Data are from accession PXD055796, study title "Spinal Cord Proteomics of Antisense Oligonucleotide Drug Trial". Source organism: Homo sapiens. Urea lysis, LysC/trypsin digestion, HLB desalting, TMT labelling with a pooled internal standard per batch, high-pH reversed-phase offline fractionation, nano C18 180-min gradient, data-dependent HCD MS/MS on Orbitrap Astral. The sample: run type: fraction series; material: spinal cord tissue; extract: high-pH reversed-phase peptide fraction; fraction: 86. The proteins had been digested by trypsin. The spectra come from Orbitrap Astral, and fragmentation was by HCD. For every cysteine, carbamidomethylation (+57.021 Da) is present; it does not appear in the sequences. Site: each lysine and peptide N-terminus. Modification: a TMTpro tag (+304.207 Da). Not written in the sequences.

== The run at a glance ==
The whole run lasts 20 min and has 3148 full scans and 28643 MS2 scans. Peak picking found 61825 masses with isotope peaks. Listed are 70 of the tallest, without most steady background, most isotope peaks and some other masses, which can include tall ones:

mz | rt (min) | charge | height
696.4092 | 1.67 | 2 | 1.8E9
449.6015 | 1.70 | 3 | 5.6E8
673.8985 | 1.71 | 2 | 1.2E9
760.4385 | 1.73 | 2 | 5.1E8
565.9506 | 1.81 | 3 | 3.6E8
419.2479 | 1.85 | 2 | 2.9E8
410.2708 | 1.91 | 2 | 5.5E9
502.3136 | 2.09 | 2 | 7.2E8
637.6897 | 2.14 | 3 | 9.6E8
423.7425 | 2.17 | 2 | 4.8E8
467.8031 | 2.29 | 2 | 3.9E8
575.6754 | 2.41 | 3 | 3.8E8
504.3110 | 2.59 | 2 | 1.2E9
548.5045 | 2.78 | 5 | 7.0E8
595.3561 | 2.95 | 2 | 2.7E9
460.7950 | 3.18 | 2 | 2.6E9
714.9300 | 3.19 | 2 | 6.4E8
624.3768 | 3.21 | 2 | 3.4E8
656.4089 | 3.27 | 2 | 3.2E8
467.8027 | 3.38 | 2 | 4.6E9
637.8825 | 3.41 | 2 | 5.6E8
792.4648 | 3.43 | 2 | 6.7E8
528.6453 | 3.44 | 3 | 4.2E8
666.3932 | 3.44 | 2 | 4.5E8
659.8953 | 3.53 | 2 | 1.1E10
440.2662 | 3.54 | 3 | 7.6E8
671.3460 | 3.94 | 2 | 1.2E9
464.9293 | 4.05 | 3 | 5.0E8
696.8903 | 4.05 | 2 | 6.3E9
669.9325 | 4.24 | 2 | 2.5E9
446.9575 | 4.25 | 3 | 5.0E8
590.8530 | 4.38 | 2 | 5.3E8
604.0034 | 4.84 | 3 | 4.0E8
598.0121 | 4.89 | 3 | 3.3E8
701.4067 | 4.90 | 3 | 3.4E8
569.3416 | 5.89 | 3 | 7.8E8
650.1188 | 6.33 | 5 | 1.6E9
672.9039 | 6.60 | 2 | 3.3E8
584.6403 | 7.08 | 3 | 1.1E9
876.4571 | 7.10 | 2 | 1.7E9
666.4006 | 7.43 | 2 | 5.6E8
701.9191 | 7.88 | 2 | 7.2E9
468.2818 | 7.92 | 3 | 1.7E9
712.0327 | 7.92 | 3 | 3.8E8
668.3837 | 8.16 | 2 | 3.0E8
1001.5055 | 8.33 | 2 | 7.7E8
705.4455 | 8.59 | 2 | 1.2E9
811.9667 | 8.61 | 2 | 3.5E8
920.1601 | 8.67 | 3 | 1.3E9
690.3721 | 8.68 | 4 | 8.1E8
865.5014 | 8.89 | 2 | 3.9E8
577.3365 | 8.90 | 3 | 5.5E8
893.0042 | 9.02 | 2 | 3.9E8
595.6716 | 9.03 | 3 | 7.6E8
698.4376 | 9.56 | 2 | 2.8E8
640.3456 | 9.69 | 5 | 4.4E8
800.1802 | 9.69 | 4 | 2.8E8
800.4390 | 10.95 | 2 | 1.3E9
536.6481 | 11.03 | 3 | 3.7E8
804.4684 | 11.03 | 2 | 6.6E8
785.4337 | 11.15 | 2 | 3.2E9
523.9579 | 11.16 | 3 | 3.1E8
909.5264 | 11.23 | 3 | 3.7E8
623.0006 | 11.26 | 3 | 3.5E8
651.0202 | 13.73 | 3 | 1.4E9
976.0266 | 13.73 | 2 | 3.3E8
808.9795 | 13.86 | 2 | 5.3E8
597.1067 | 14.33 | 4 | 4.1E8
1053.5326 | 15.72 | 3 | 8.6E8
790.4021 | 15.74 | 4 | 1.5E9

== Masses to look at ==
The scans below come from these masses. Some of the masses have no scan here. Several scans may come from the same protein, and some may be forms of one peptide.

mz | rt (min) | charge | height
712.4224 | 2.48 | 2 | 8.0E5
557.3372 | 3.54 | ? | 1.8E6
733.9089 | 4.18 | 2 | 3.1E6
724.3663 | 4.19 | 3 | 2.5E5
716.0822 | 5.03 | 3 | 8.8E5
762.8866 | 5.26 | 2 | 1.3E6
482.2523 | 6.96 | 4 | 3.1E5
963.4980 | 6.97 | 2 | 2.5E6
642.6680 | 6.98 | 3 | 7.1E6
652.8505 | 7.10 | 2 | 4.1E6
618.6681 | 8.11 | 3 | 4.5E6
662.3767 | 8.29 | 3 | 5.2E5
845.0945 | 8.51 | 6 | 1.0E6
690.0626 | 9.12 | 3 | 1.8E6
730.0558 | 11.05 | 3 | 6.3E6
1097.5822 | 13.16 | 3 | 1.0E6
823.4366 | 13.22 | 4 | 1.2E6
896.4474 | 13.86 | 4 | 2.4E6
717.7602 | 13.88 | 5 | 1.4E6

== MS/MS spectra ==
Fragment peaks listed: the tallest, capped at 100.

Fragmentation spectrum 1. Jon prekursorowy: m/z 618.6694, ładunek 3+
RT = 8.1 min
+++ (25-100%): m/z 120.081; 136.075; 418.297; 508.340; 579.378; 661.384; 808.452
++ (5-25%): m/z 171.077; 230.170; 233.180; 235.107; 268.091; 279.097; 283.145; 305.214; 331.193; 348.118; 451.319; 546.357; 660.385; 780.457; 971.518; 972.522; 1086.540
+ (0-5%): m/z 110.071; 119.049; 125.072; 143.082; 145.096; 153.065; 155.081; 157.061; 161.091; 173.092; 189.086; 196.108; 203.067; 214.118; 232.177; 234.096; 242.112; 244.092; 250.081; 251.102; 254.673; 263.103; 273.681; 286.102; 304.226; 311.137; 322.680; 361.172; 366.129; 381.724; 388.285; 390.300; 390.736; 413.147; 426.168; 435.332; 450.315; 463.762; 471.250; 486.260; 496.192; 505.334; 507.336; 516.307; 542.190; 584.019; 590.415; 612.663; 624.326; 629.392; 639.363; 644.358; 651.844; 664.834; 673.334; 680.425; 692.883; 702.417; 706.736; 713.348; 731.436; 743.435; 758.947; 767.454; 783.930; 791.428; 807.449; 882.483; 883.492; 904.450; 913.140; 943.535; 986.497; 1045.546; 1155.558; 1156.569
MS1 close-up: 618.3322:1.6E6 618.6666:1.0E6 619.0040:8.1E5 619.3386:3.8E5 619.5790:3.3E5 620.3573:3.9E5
Possible sequences: not identified
Seems to contain ions of: LQDFYDSTAGK (3+), giving y1 = 451.319, y2 = 508.340, b2 = 546.357, y3 = 579.378, b3 = 661.384, y4 = 680.425, y5 = 767.454, b4 = 808.452, y6 = 882.483, b5 = 971.518, y7 = 1045.546, b6 = 1086.540

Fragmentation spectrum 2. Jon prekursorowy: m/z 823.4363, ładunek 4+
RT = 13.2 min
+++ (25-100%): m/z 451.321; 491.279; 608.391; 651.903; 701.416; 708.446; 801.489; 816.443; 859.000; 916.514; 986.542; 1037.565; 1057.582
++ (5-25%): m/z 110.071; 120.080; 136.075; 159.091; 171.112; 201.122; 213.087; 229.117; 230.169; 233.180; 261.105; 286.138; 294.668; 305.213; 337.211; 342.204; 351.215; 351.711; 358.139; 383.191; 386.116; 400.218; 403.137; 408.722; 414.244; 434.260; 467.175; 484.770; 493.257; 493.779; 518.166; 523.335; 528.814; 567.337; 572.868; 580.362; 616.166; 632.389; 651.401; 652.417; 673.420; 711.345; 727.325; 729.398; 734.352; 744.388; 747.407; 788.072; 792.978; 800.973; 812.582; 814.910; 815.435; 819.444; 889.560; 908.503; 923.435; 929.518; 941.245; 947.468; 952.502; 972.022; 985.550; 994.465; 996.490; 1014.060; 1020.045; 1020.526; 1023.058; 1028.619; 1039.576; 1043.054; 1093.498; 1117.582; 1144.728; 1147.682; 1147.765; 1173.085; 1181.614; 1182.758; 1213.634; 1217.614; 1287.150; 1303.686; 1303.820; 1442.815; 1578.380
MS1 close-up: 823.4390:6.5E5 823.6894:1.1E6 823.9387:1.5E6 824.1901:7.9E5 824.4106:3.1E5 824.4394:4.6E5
Possible sequences:
#1 EGPIDLGACNQDDWISAVRPVIEK, probability 0.99
Protein: Ubiquitin carboxyl-terminal hydrolase isozyme L5 (UCHL5, Q9Y5K5)
Peak annotations: y1 +K = 451.321, y2 +E = 580.362, y5 +PVI = 889.560, y6++ +R = 523.335, y7 +V = 1144.728, y7++ = 572.868, y8++ +A = 608.391, y9++ +S = 651.903, y10++ +I = 708.446, y11++ +W = 801.489, y12++ +D = 859.000, y13++ +D = 916.514, y15++ +NQ = 1037.565, y16++ +C = 1117.582, y18++ +GA = 1181.614, y18+++ = 788.072, b1 +E = 434.260, b2 +G = 491.279, b4 +PI = 701.416, b5 +D = 816.443, b6 +L = 929.518, b7 +G = 986.542, b8 +A = 1057.582, b9 +C = 1217.614, y11-NH3++ = 792.978, y14-NH3++ = 972.022, y18-NH3++ = 1173.085, y20-NH3++ = 1287.150, b8-H2O = 1039.576, a4 = 673.420, internal LG = 171.112, internal IS = 201.122, internal ID = 229.117, internal DLG = 286.138, internal IDL = 342.204, internal GPID = 383.191, internal CNQ = 403.137, internal SAVR = 414.244, internal CNQD = 518.166, W immonium = 159.091, cleaved tag = 305.213

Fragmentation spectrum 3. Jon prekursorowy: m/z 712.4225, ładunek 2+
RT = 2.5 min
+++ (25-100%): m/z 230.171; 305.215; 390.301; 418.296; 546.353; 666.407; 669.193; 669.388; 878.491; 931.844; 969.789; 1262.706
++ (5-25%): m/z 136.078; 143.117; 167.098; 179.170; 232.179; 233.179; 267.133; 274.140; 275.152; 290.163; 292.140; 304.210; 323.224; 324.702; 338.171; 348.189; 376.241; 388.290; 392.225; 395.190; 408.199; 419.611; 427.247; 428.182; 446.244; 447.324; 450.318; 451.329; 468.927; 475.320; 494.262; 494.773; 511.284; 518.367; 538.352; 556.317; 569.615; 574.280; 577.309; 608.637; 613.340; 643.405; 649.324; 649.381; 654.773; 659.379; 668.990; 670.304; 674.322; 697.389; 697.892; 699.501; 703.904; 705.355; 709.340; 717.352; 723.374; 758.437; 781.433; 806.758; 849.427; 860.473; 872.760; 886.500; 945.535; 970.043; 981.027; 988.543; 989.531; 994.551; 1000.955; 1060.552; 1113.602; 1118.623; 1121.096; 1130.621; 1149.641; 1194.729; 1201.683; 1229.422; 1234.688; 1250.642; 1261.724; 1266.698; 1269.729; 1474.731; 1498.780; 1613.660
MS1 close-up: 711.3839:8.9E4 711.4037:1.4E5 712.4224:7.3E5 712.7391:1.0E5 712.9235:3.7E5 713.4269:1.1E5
Possible sequences:
#1 LQPDQSK, probability 0.95
Protein: Ras GTPase-activating protein 4 (RASA4, O43374) (or a close relative)
Peak annotations: y2 +SK = 538.352, y3 +Q = 666.407, y4 +D = 781.433, y5 +P = 878.491, b1 +L = 418.296, b2 +Q = 546.353, b3 +P = 643.405, b4 +D = 758.437, b5 +Q = 886.500, y3-NH3 = 649.381, y5-H2O = 860.473, y6-H2O = 988.543, y6-NH3 = 989.531, y6-H2O++ = 494.773, a1 = 390.301, a2 = 518.367, prec-NH3++ = 703.904, cleaved tag = 305.215

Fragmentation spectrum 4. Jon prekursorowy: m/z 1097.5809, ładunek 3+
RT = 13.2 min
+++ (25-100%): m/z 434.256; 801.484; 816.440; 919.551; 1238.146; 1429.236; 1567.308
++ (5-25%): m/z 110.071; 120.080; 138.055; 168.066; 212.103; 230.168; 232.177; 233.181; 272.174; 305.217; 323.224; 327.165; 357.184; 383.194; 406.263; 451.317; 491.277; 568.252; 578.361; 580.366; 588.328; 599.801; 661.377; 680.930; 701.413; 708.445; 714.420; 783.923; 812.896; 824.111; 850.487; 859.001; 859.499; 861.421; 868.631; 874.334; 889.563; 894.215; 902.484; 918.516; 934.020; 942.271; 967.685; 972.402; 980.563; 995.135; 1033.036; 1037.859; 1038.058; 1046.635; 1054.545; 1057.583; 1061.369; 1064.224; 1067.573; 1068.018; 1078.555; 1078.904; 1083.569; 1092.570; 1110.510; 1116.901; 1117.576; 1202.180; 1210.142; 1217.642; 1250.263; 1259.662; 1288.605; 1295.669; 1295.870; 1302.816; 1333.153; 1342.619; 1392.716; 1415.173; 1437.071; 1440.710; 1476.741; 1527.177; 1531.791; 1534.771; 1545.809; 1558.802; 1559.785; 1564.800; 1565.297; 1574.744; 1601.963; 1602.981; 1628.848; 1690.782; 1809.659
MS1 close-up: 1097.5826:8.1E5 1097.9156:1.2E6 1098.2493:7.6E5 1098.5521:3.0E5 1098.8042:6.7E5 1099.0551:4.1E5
Same neutral mass as scan 2, at another charge and at about the same time. Recurring here: that scan's b8, y1, y2, y5, y10++, y11++, y12++ and y16++.
Possible sequences:
#1 EGPIDLGACNQDDWISAVRPVIEK, probability 0.99
Protein: Ubiquitin carboxyl-terminal hydrolase isozyme L5 (UCHL5, Q9Y5K5)
Peak annotations: y1 +K = 451.317, y2 +E = 580.366, y5 +PVI = 889.563, y9 = 1302.816, y10++ +I = 708.445, y11 +W = 1601.963, y11++ = 801.484, y12++ +D = 859.001, y16++ = 1117.576, y19++ +LGA = 1238.146, y20++ +D = 1295.669, y23++ +GPI = 1429.236, b1 +E = 434.256, b2 +G = 491.277, b3 +P = 588.328, b4 +I = 701.413, b5 +D = 816.440, b8 +LGA = 1057.583, b12 = 1574.744, y12-NH3++ = 850.487, a1 = 406.263, internal GPID = 383.194, y12++ 13C = 859.499

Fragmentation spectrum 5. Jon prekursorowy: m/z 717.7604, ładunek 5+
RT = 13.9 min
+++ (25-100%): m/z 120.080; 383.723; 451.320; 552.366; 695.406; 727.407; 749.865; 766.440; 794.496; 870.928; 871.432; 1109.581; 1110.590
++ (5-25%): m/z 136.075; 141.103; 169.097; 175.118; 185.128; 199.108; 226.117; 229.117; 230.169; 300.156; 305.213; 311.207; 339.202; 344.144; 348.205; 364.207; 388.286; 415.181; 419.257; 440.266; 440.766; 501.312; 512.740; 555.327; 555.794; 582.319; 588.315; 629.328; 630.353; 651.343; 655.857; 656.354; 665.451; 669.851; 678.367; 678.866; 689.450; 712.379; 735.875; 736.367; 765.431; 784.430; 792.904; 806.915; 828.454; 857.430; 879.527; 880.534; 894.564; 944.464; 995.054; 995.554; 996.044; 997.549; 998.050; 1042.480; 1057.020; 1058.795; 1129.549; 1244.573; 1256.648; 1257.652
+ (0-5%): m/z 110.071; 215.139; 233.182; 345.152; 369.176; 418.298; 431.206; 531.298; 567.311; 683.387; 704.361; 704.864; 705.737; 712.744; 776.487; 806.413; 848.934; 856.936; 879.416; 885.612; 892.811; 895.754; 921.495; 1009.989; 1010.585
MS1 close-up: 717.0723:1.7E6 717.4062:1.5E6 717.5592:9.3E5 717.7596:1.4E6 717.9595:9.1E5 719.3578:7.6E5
Possible sequences:
#1 QFRPPMGGYCIEFPAGLIDDGETPEAAALR selected as M+2, probability 0.99
Protein: ADP-sugar pyrophosphatase (NUDT5, Q9UKK9)
Peak annotations: y1 +R = 175.118, y5 = 501.312, y6 +E = 630.353, y7 +P = 727.407, y7++ = 364.207, y8 +T = 828.454, y11 +DGE = 1129.549, y12 +D = 1244.573, y14++ +LI = 735.875, b6++ = 531.298, b8++ +GG = 588.315, b9++ +Y = 669.851, b10++ +C = 749.865, b11++ +I = 806.413, b12++ +E = 870.928, b13++ +F = 944.464, b16++ +PAG = 1057.020, internal PAG = 226.117, internal PAGL = 339.202, internal IDD = 344.144, internal PEAA = 369.176, internal PAGLID = 567.311, F immonium = 120.080, Y immonium = 136.075, cleaved tag = 305.213, b11++ 13C = 806.915, b12++ 13C = 871.432

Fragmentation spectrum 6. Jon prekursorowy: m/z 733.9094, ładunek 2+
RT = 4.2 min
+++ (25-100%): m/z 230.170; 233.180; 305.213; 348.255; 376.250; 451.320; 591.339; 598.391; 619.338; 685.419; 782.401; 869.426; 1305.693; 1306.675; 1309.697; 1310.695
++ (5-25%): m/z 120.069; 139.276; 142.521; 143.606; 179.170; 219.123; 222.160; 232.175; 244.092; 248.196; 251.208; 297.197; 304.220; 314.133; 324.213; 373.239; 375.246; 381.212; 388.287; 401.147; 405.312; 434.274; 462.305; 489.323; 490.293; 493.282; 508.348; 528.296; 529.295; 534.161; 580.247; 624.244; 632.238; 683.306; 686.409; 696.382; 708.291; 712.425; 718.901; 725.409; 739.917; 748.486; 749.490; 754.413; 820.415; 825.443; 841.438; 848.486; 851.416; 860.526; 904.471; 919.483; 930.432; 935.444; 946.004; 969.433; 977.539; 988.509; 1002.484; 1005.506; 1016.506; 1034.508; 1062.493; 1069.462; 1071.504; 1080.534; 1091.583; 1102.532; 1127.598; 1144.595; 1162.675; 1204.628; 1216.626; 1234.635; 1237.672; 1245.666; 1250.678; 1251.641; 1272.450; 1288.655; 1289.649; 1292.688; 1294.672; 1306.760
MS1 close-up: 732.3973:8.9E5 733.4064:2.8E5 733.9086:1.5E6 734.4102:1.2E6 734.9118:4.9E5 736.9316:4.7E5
Possible sequences:
#1 ANEYSFK, probability 0.99
Protein: [Pyruvate dehydrogenase [acetyl-transferring]]-phosphatase 1, mitochondrial (PDP1, Q9P0J1)
Peak annotations: y1 +K = 451.320, y2 +F = 598.391, y3 +S = 685.419, y4 +Y = 848.486, y5 +E = 977.539, y6 +N = 1091.583, b1 +A = 376.250, b2 +N = 490.293, b3 +E = 619.338, b4 +Y = 782.401, b5 +S = 869.426, b6 +F = 1016.506, b5-H2O = 851.416, a1 = 348.255, a2 = 462.305, a3 = 591.339, a5 = 841.438, a6 = 988.509, prec-NH3++ = 725.409, internal NE = 244.092, cleaved tag = 305.213

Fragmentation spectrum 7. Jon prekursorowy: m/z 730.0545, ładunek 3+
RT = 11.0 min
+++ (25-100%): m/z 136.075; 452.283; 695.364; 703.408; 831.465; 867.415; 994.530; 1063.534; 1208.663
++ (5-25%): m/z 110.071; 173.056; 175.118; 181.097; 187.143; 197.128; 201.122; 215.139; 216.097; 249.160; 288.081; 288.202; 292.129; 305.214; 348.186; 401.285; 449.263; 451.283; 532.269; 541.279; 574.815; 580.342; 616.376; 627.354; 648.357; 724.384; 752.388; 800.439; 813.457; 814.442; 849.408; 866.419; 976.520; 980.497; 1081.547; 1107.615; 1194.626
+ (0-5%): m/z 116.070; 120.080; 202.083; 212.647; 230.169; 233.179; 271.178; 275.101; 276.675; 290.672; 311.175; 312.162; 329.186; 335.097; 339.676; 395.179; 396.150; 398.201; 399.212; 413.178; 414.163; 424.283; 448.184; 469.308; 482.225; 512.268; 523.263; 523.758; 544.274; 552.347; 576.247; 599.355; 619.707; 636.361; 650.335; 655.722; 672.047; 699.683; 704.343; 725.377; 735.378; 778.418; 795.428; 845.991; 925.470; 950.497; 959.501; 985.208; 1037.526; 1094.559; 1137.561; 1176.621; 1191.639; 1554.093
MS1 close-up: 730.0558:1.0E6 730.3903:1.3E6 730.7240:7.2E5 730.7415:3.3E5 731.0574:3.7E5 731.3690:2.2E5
Possible sequences:
#1 FQDGDLTLYQSNTILR, probability 0.99
Protein: Glutathione S-transferase P (GSTP1, P09211)
Peak annotations: y1 +R = 175.118, y2 +L = 288.202, y3 +I = 401.285, y5 +NT = 616.376, y6 +S = 703.408, y7 +Q = 831.465, y8 +Y = 994.530, y9 +L = 1107.615, y10 +T = 1208.663, b1 +F = 452.283, b2 +Q = 580.342, b3 +D = 695.364, b4 +G = 752.388, b5 +D = 867.415, b6 +L = 980.497, b7 +T = 1081.547, b8 +L = 1194.626, y2-NH3 = 271.178, y5-NH3 = 599.355, y7-H2O = 813.457, y7-NH3 = 814.442, y8-H2O = 976.520, y10-NH3 = 1191.639, b5-H2O = 849.408, b7-H2O = 1063.534, b8-H2O = 1176.621, a1 = 424.283, a2 = 552.347, prec-NH3+++ = 724.384, internal DG = 173.056, internal LT-CO = 187.143, internal LT-H2O = 197.128, internal SN = 202.083, internal LT = 215.139, internal QS = 216.097, internal DGD = 288.081, internal YQ = 292.129, F immonium = 120.080, Y immonium = 136.075, cleaved tag = 305.214

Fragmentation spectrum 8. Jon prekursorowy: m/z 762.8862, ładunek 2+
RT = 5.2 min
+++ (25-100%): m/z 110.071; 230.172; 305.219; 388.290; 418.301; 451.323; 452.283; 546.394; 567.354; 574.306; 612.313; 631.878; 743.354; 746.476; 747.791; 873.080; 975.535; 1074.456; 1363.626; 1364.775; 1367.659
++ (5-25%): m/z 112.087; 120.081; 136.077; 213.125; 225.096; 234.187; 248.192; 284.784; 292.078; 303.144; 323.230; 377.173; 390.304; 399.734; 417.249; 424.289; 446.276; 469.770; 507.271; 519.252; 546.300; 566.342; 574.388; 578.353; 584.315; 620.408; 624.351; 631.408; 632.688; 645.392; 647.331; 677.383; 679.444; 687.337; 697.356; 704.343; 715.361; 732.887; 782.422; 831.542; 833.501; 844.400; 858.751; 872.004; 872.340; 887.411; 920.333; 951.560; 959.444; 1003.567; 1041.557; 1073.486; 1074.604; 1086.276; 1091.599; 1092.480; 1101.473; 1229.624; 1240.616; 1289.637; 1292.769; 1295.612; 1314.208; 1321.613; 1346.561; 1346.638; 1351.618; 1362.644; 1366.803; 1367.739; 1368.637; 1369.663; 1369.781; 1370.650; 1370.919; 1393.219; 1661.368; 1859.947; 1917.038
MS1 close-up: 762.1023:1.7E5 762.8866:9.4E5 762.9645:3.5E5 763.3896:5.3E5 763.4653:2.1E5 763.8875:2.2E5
Possible sequences:
#1 FCEAM(+15.99)DK, probability 0.85
Protein: 1-phosphatidylinositol 3-phosphate 5-kinase (PIKFYVE, Q9Y2I7)
Peak annotations: y1 +K = 451.323, y2 +D = 566.342, y6 = 1073.486, b1 +F = 452.283, b2 +C = 612.313, b5 +EAM(+15.99) = 959.444, b6 +D = 1074.456, a1 = 424.289, a2 = 584.315, F immonium = 120.081

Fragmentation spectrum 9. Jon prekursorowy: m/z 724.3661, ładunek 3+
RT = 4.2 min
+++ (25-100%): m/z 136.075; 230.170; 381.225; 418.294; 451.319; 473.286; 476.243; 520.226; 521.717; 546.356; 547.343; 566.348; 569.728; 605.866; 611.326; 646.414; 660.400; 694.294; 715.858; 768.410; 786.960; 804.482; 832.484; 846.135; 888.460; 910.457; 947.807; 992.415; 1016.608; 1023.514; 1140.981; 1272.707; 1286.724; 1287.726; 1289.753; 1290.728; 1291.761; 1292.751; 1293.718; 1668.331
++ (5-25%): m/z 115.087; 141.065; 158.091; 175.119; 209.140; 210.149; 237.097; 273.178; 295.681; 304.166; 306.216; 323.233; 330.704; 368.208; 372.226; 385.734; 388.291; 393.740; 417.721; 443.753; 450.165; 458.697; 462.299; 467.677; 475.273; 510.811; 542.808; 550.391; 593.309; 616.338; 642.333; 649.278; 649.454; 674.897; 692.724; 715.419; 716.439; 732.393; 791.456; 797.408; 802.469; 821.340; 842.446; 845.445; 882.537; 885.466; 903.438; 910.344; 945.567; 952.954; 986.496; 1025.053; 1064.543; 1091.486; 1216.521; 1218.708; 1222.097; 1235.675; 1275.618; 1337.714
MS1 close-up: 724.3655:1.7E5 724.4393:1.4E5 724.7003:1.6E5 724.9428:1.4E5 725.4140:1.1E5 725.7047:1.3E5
Possible sequences:
#1 QLNTAIAVSQM(+15.99)SSGQCR, probability 0.85
#2 LQNTAIAVSQM(+15.99)SSGQCR, probability 0.05
The peaks leave doubt about the order of one residue pair.
Protein: Huntingtin-interacting protein 1-related protein (HIP1R, O75146)
Peak annotations, taking the likeliest candidate: y1 +R = 175.119, y4 +GQC = 520.226, y6 +SS = 694.294, b2 +QL = 546.356, b3 +N = 660.400, b5 +TA = 832.484, b6 +I = 945.567, b7 +A = 1016.608, y1-NH3 = 158.091, y9-CH4SO = 992.415, y10-CH4SO = 1091.486, y10-NH3++ = 569.728, y12-CH4SO = 1275.618

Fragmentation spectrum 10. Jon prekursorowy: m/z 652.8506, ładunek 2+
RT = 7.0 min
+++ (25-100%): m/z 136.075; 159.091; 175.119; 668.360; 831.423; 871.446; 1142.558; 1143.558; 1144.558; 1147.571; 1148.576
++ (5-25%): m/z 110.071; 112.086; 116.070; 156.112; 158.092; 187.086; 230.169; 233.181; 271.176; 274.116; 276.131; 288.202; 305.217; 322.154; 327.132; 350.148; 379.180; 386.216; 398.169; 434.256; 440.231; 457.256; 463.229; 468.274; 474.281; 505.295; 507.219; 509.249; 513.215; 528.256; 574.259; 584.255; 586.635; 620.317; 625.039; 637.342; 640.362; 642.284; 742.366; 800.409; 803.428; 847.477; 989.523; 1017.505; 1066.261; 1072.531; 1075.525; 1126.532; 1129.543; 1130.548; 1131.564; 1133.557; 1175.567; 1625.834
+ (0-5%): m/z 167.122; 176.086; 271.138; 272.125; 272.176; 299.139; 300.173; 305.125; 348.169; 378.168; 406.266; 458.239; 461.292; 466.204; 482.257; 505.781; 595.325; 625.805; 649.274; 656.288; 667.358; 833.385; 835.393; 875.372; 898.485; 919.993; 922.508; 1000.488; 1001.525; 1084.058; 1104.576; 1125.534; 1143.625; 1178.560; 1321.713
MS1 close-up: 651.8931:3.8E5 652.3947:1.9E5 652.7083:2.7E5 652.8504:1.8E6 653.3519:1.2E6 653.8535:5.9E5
Possible sequences:
#1 EAYYWLR, probability 0.99
Protein: Dolichyl-diphosphooligosaccharide--protein glycosyltransferase subunit STT3A (STT3A, P46977)
Peak annotations: y1 +R = 175.119, y2 +L = 288.202, y3 +W = 474.281, y4 +Y = 637.342, y5 +Y = 800.409, y6 +A = 871.446, b1 +E = 434.256, b2 +A = 505.295, b3 +Y = 668.360, b4 +Y = 831.423, b5 +W = 1017.505, y1-NH3 = 158.092, y2-NH3 = 271.176, y3-NH3 = 457.256, y4-NH3 = 620.317, a1 = 406.266, a3 = 640.362, a4 = 803.428, internal WL-CO = 272.176, internal YY-CO = 299.139, internal WL = 300.173, internal YW-CO = 322.154, internal YY = 327.132, internal YW = 350.148, internal AYY = 398.169, internal YYW = 513.215, internal AYYW = 584.255, R-NH3 immonium = 112.086, Y immonium = 136.075, W immonium = 159.091

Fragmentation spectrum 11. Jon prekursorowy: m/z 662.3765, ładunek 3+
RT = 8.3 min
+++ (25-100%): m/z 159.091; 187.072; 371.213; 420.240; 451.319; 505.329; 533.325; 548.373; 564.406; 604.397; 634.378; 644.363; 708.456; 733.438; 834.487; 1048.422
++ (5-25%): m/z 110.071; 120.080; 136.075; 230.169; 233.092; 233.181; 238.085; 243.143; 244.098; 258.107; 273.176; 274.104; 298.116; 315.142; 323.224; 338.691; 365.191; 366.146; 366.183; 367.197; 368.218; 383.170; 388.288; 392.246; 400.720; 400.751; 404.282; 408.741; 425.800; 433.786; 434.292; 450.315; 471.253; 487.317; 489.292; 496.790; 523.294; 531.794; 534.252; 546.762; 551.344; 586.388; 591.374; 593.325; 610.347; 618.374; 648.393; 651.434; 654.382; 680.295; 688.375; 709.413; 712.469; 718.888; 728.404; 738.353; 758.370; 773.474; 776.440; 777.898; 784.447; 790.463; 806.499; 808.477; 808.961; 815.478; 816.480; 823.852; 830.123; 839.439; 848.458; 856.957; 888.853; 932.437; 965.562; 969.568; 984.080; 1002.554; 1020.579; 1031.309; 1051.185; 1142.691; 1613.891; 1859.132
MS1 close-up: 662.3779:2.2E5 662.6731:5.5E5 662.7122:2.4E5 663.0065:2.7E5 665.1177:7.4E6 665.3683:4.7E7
Possible sequences:
#1 VTVETWQEGSLK, probability 0.99
Protein: Glutathione S-transferase P (GSTP1, P09211)
Peak annotations: y1 +K = 451.319, y2 +L = 564.406, y3 +S = 651.434, y4 +G = 708.456, y6 +QE = 965.562, b1 +V = 404.282, b2 +T = 505.329, b3 +V = 604.397, b4 +E = 733.438, b5 +T = 834.487, y1-NH3 = 434.292, b2-H2O = 487.317, b3-H2O = 586.388, b5-H2O = 816.480, b6-H2O = 1002.554, internal EGS = 274.104, W immonium = 159.091

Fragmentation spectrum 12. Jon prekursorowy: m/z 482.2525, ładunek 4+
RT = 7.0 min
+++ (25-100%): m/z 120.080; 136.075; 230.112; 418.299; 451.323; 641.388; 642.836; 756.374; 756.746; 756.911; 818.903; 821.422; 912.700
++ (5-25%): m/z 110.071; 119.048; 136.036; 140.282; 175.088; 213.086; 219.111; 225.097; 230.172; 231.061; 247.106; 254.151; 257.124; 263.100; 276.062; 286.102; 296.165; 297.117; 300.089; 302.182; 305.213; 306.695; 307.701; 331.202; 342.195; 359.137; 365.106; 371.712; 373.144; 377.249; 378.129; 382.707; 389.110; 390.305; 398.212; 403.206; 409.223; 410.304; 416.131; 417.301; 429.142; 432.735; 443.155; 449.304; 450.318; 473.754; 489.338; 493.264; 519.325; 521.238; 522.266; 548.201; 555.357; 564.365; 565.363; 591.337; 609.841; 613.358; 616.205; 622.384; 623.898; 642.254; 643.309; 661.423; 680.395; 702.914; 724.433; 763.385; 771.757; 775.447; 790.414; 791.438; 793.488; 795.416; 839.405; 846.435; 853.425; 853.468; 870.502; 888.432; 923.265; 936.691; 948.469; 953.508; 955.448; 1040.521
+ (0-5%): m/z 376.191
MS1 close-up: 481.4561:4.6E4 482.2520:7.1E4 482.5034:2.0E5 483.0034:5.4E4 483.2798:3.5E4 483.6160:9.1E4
Possible sequences:
#1 LFDDCTQQYK, probability 0.99
Protein: Serine/threonine-protein phosphatase 2A 56 kDa regulatory subunit delta isoform (PPP2R5D, Q14738)
Peak annotations: y1 +K = 451.323, y2++ +Y = 307.701, y4 +QQ = 870.502, b1 +L = 418.299, b2 +F = 565.363, b3 +D = 680.395, b4 +D = 795.416, b5 +C = 955.448, y3-H2O = 724.433, y4-NH3 = 853.468, a1 = 390.305, internal FDD = 378.129, internal TQQY = 521.238, F immonium = 120.080, Y immonium = 136.075, cleaved tag = 305.213

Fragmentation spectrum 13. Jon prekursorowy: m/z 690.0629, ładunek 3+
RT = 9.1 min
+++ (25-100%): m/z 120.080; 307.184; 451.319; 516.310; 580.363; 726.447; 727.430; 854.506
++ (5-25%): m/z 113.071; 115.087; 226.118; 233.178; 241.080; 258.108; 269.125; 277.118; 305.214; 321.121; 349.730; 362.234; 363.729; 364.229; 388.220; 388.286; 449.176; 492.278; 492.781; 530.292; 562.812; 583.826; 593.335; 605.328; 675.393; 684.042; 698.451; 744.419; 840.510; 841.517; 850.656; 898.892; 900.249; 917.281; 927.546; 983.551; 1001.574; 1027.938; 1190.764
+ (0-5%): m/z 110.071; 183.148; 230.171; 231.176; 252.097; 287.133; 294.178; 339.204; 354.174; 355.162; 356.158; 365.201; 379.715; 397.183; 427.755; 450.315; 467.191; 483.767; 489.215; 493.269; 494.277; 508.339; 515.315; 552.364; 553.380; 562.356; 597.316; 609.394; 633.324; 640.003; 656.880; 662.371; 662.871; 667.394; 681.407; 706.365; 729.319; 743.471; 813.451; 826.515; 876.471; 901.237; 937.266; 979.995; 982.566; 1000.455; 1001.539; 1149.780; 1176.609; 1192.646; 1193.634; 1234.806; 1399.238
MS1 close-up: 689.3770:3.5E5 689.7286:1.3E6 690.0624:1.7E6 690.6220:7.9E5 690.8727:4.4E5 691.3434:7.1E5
Possible sequences:
#1 GPGPLQERSLFEK selected as M+2, probability 0.85
Protein: Matrin-3 (MATR3, P43243)
Peak annotations: y1 +K = 451.319, y2 +E = 580.363, y3 +F = 727.430, y4 +L = 840.510, y5 +S = 927.546, b1 +G = 362.234, b3 +PG = 516.310, b5 +PL = 726.447, b6 +Q = 854.506, b7 +E = 983.551, y2-H2O = 562.356, y8-NH3++ = 662.371, b9-NH3++ = 605.328, a5 = 698.451, a6 = 826.515, internal QE = 258.108, internal FE = 277.118, internal PLQ = 339.204, F immonium = 120.080, cleaved tag = 305.214, y8-NH3++ 13C = 662.871, y4 13C = 841.517

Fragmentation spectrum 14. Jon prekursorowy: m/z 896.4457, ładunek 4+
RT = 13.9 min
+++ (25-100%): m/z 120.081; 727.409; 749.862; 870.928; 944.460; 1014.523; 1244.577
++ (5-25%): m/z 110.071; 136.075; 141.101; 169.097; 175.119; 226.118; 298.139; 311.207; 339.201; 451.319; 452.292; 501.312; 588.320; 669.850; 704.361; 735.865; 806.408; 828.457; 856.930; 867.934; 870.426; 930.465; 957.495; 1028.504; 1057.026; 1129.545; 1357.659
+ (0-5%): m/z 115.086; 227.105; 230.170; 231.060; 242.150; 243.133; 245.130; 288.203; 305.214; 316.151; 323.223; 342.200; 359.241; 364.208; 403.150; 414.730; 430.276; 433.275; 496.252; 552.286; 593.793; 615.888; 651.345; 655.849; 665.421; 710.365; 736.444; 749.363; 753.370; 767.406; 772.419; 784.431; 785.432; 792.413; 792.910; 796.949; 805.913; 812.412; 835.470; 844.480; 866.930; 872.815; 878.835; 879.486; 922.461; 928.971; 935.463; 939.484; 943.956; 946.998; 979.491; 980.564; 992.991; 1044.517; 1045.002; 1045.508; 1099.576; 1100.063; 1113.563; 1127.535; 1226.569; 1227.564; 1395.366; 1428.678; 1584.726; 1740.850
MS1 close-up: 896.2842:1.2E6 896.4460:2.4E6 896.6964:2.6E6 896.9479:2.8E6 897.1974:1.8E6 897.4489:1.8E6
Possible sequences:
#1 QFRPPMGGYCIEFPAGLIDDGETPEAAALR, probability 0.99
Protein: ADP-sugar pyrophosphatase (NUDT5, Q9UKK9)
Peak annotations: y1 +R = 175.119, y2 +L = 288.203, y3 +A = 359.241, y4 +A = 430.276, y5 +A = 501.312, y7 +PE = 727.409, y7++ = 364.208, y8 +T = 828.457, y8++ = 414.730, y9 +E = 957.495, y10 +G = 1014.523, y11 +D = 1129.545, y12 +D = 1244.577, y13 +I = 1357.659, y14++ +L = 735.865, b1 +Q = 433.275, b3 +FR = 736.444, b8++ = 588.320, b9++ +Y = 669.850, b10++ +C = 749.862, b11++ +I = 806.408, b12 +E = 1740.850, b12++ = 870.928, b13++ +F = 944.460, b14++ +P = 992.991, b15++ +A = 1028.504, b16++ +G = 1057.026, b17++ +L = 1113.563, b23++ = 1428.678, y9-H2O = 939.484, y12-H2O = 1226.569, y12-NH3 = 1227.564, b13-H2O++ = 935.463, internal PA-CO = 141.101, internal PA = 169.097, internal PAG = 226.118, internal PE = 227.105, internal DD = 231.060, internal AGL = 242.150, internal IE = 243.133, internal FP = 245.130, internal PEA = 298.139, internal PAGL = 339.201, internal LID = 342.200, F immonium = 120.081, Y immonium = 136.075, cleaved tag = 305.214

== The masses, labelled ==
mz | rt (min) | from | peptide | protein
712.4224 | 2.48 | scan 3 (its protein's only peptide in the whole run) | LQPDQSK | RASA4 (or a close relative) (rests on one peptide)
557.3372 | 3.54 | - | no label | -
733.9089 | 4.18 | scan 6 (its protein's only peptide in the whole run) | ANEYSFK | PDP1 (rests on one peptide)
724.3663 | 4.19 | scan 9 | QLNTAIAVSQM(+15.99)SSGQCR | HIP1R
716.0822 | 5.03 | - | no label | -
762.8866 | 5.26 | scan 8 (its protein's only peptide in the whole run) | FCEAM(+15.99)DK | PIKFYVE (rests on one peptide)
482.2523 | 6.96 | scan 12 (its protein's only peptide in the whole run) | LFDDCTQQYK | PPP2R5D (rests on one peptide)
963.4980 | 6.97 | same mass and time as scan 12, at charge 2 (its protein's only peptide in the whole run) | LFDDCTQQYK | PPP2R5D (rests on one peptide)
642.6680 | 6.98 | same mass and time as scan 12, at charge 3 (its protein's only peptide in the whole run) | LFDDCTQQYK | PPP2R5D (rests on one peptide)
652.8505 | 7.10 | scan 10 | EAYYWLR | STT3A
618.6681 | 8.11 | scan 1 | no label | -
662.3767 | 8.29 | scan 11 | VTVETWQEGSLK | GSTP1
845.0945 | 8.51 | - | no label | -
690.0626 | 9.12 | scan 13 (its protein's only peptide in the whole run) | GPGPLQERSLFEK selected as M+2 | MATR3 (rests on one peptide)
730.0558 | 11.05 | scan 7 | FQDGDLTLYQSNTILR | GSTP1
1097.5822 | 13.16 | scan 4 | EGPIDLGACNQDDWISAVRPVIEK | UCHL5
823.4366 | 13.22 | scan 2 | EGPIDLGACNQDDWISAVRPVIEK | UCHL5
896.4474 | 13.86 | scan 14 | QFRPPMGGYCIEFPAGLIDDGETPEAAALR | NUDT5
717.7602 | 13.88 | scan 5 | QFRPPMGGYCIEFPAGLIDDGETPEAAALR selected as M+2 | NUDT5

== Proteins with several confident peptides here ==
- Scans 7 and 11: 2 peptides of Glutathione S-transferase P (GSTP1, P09211). These scans cover residues 34-45 and 56-71 of its 210 residues.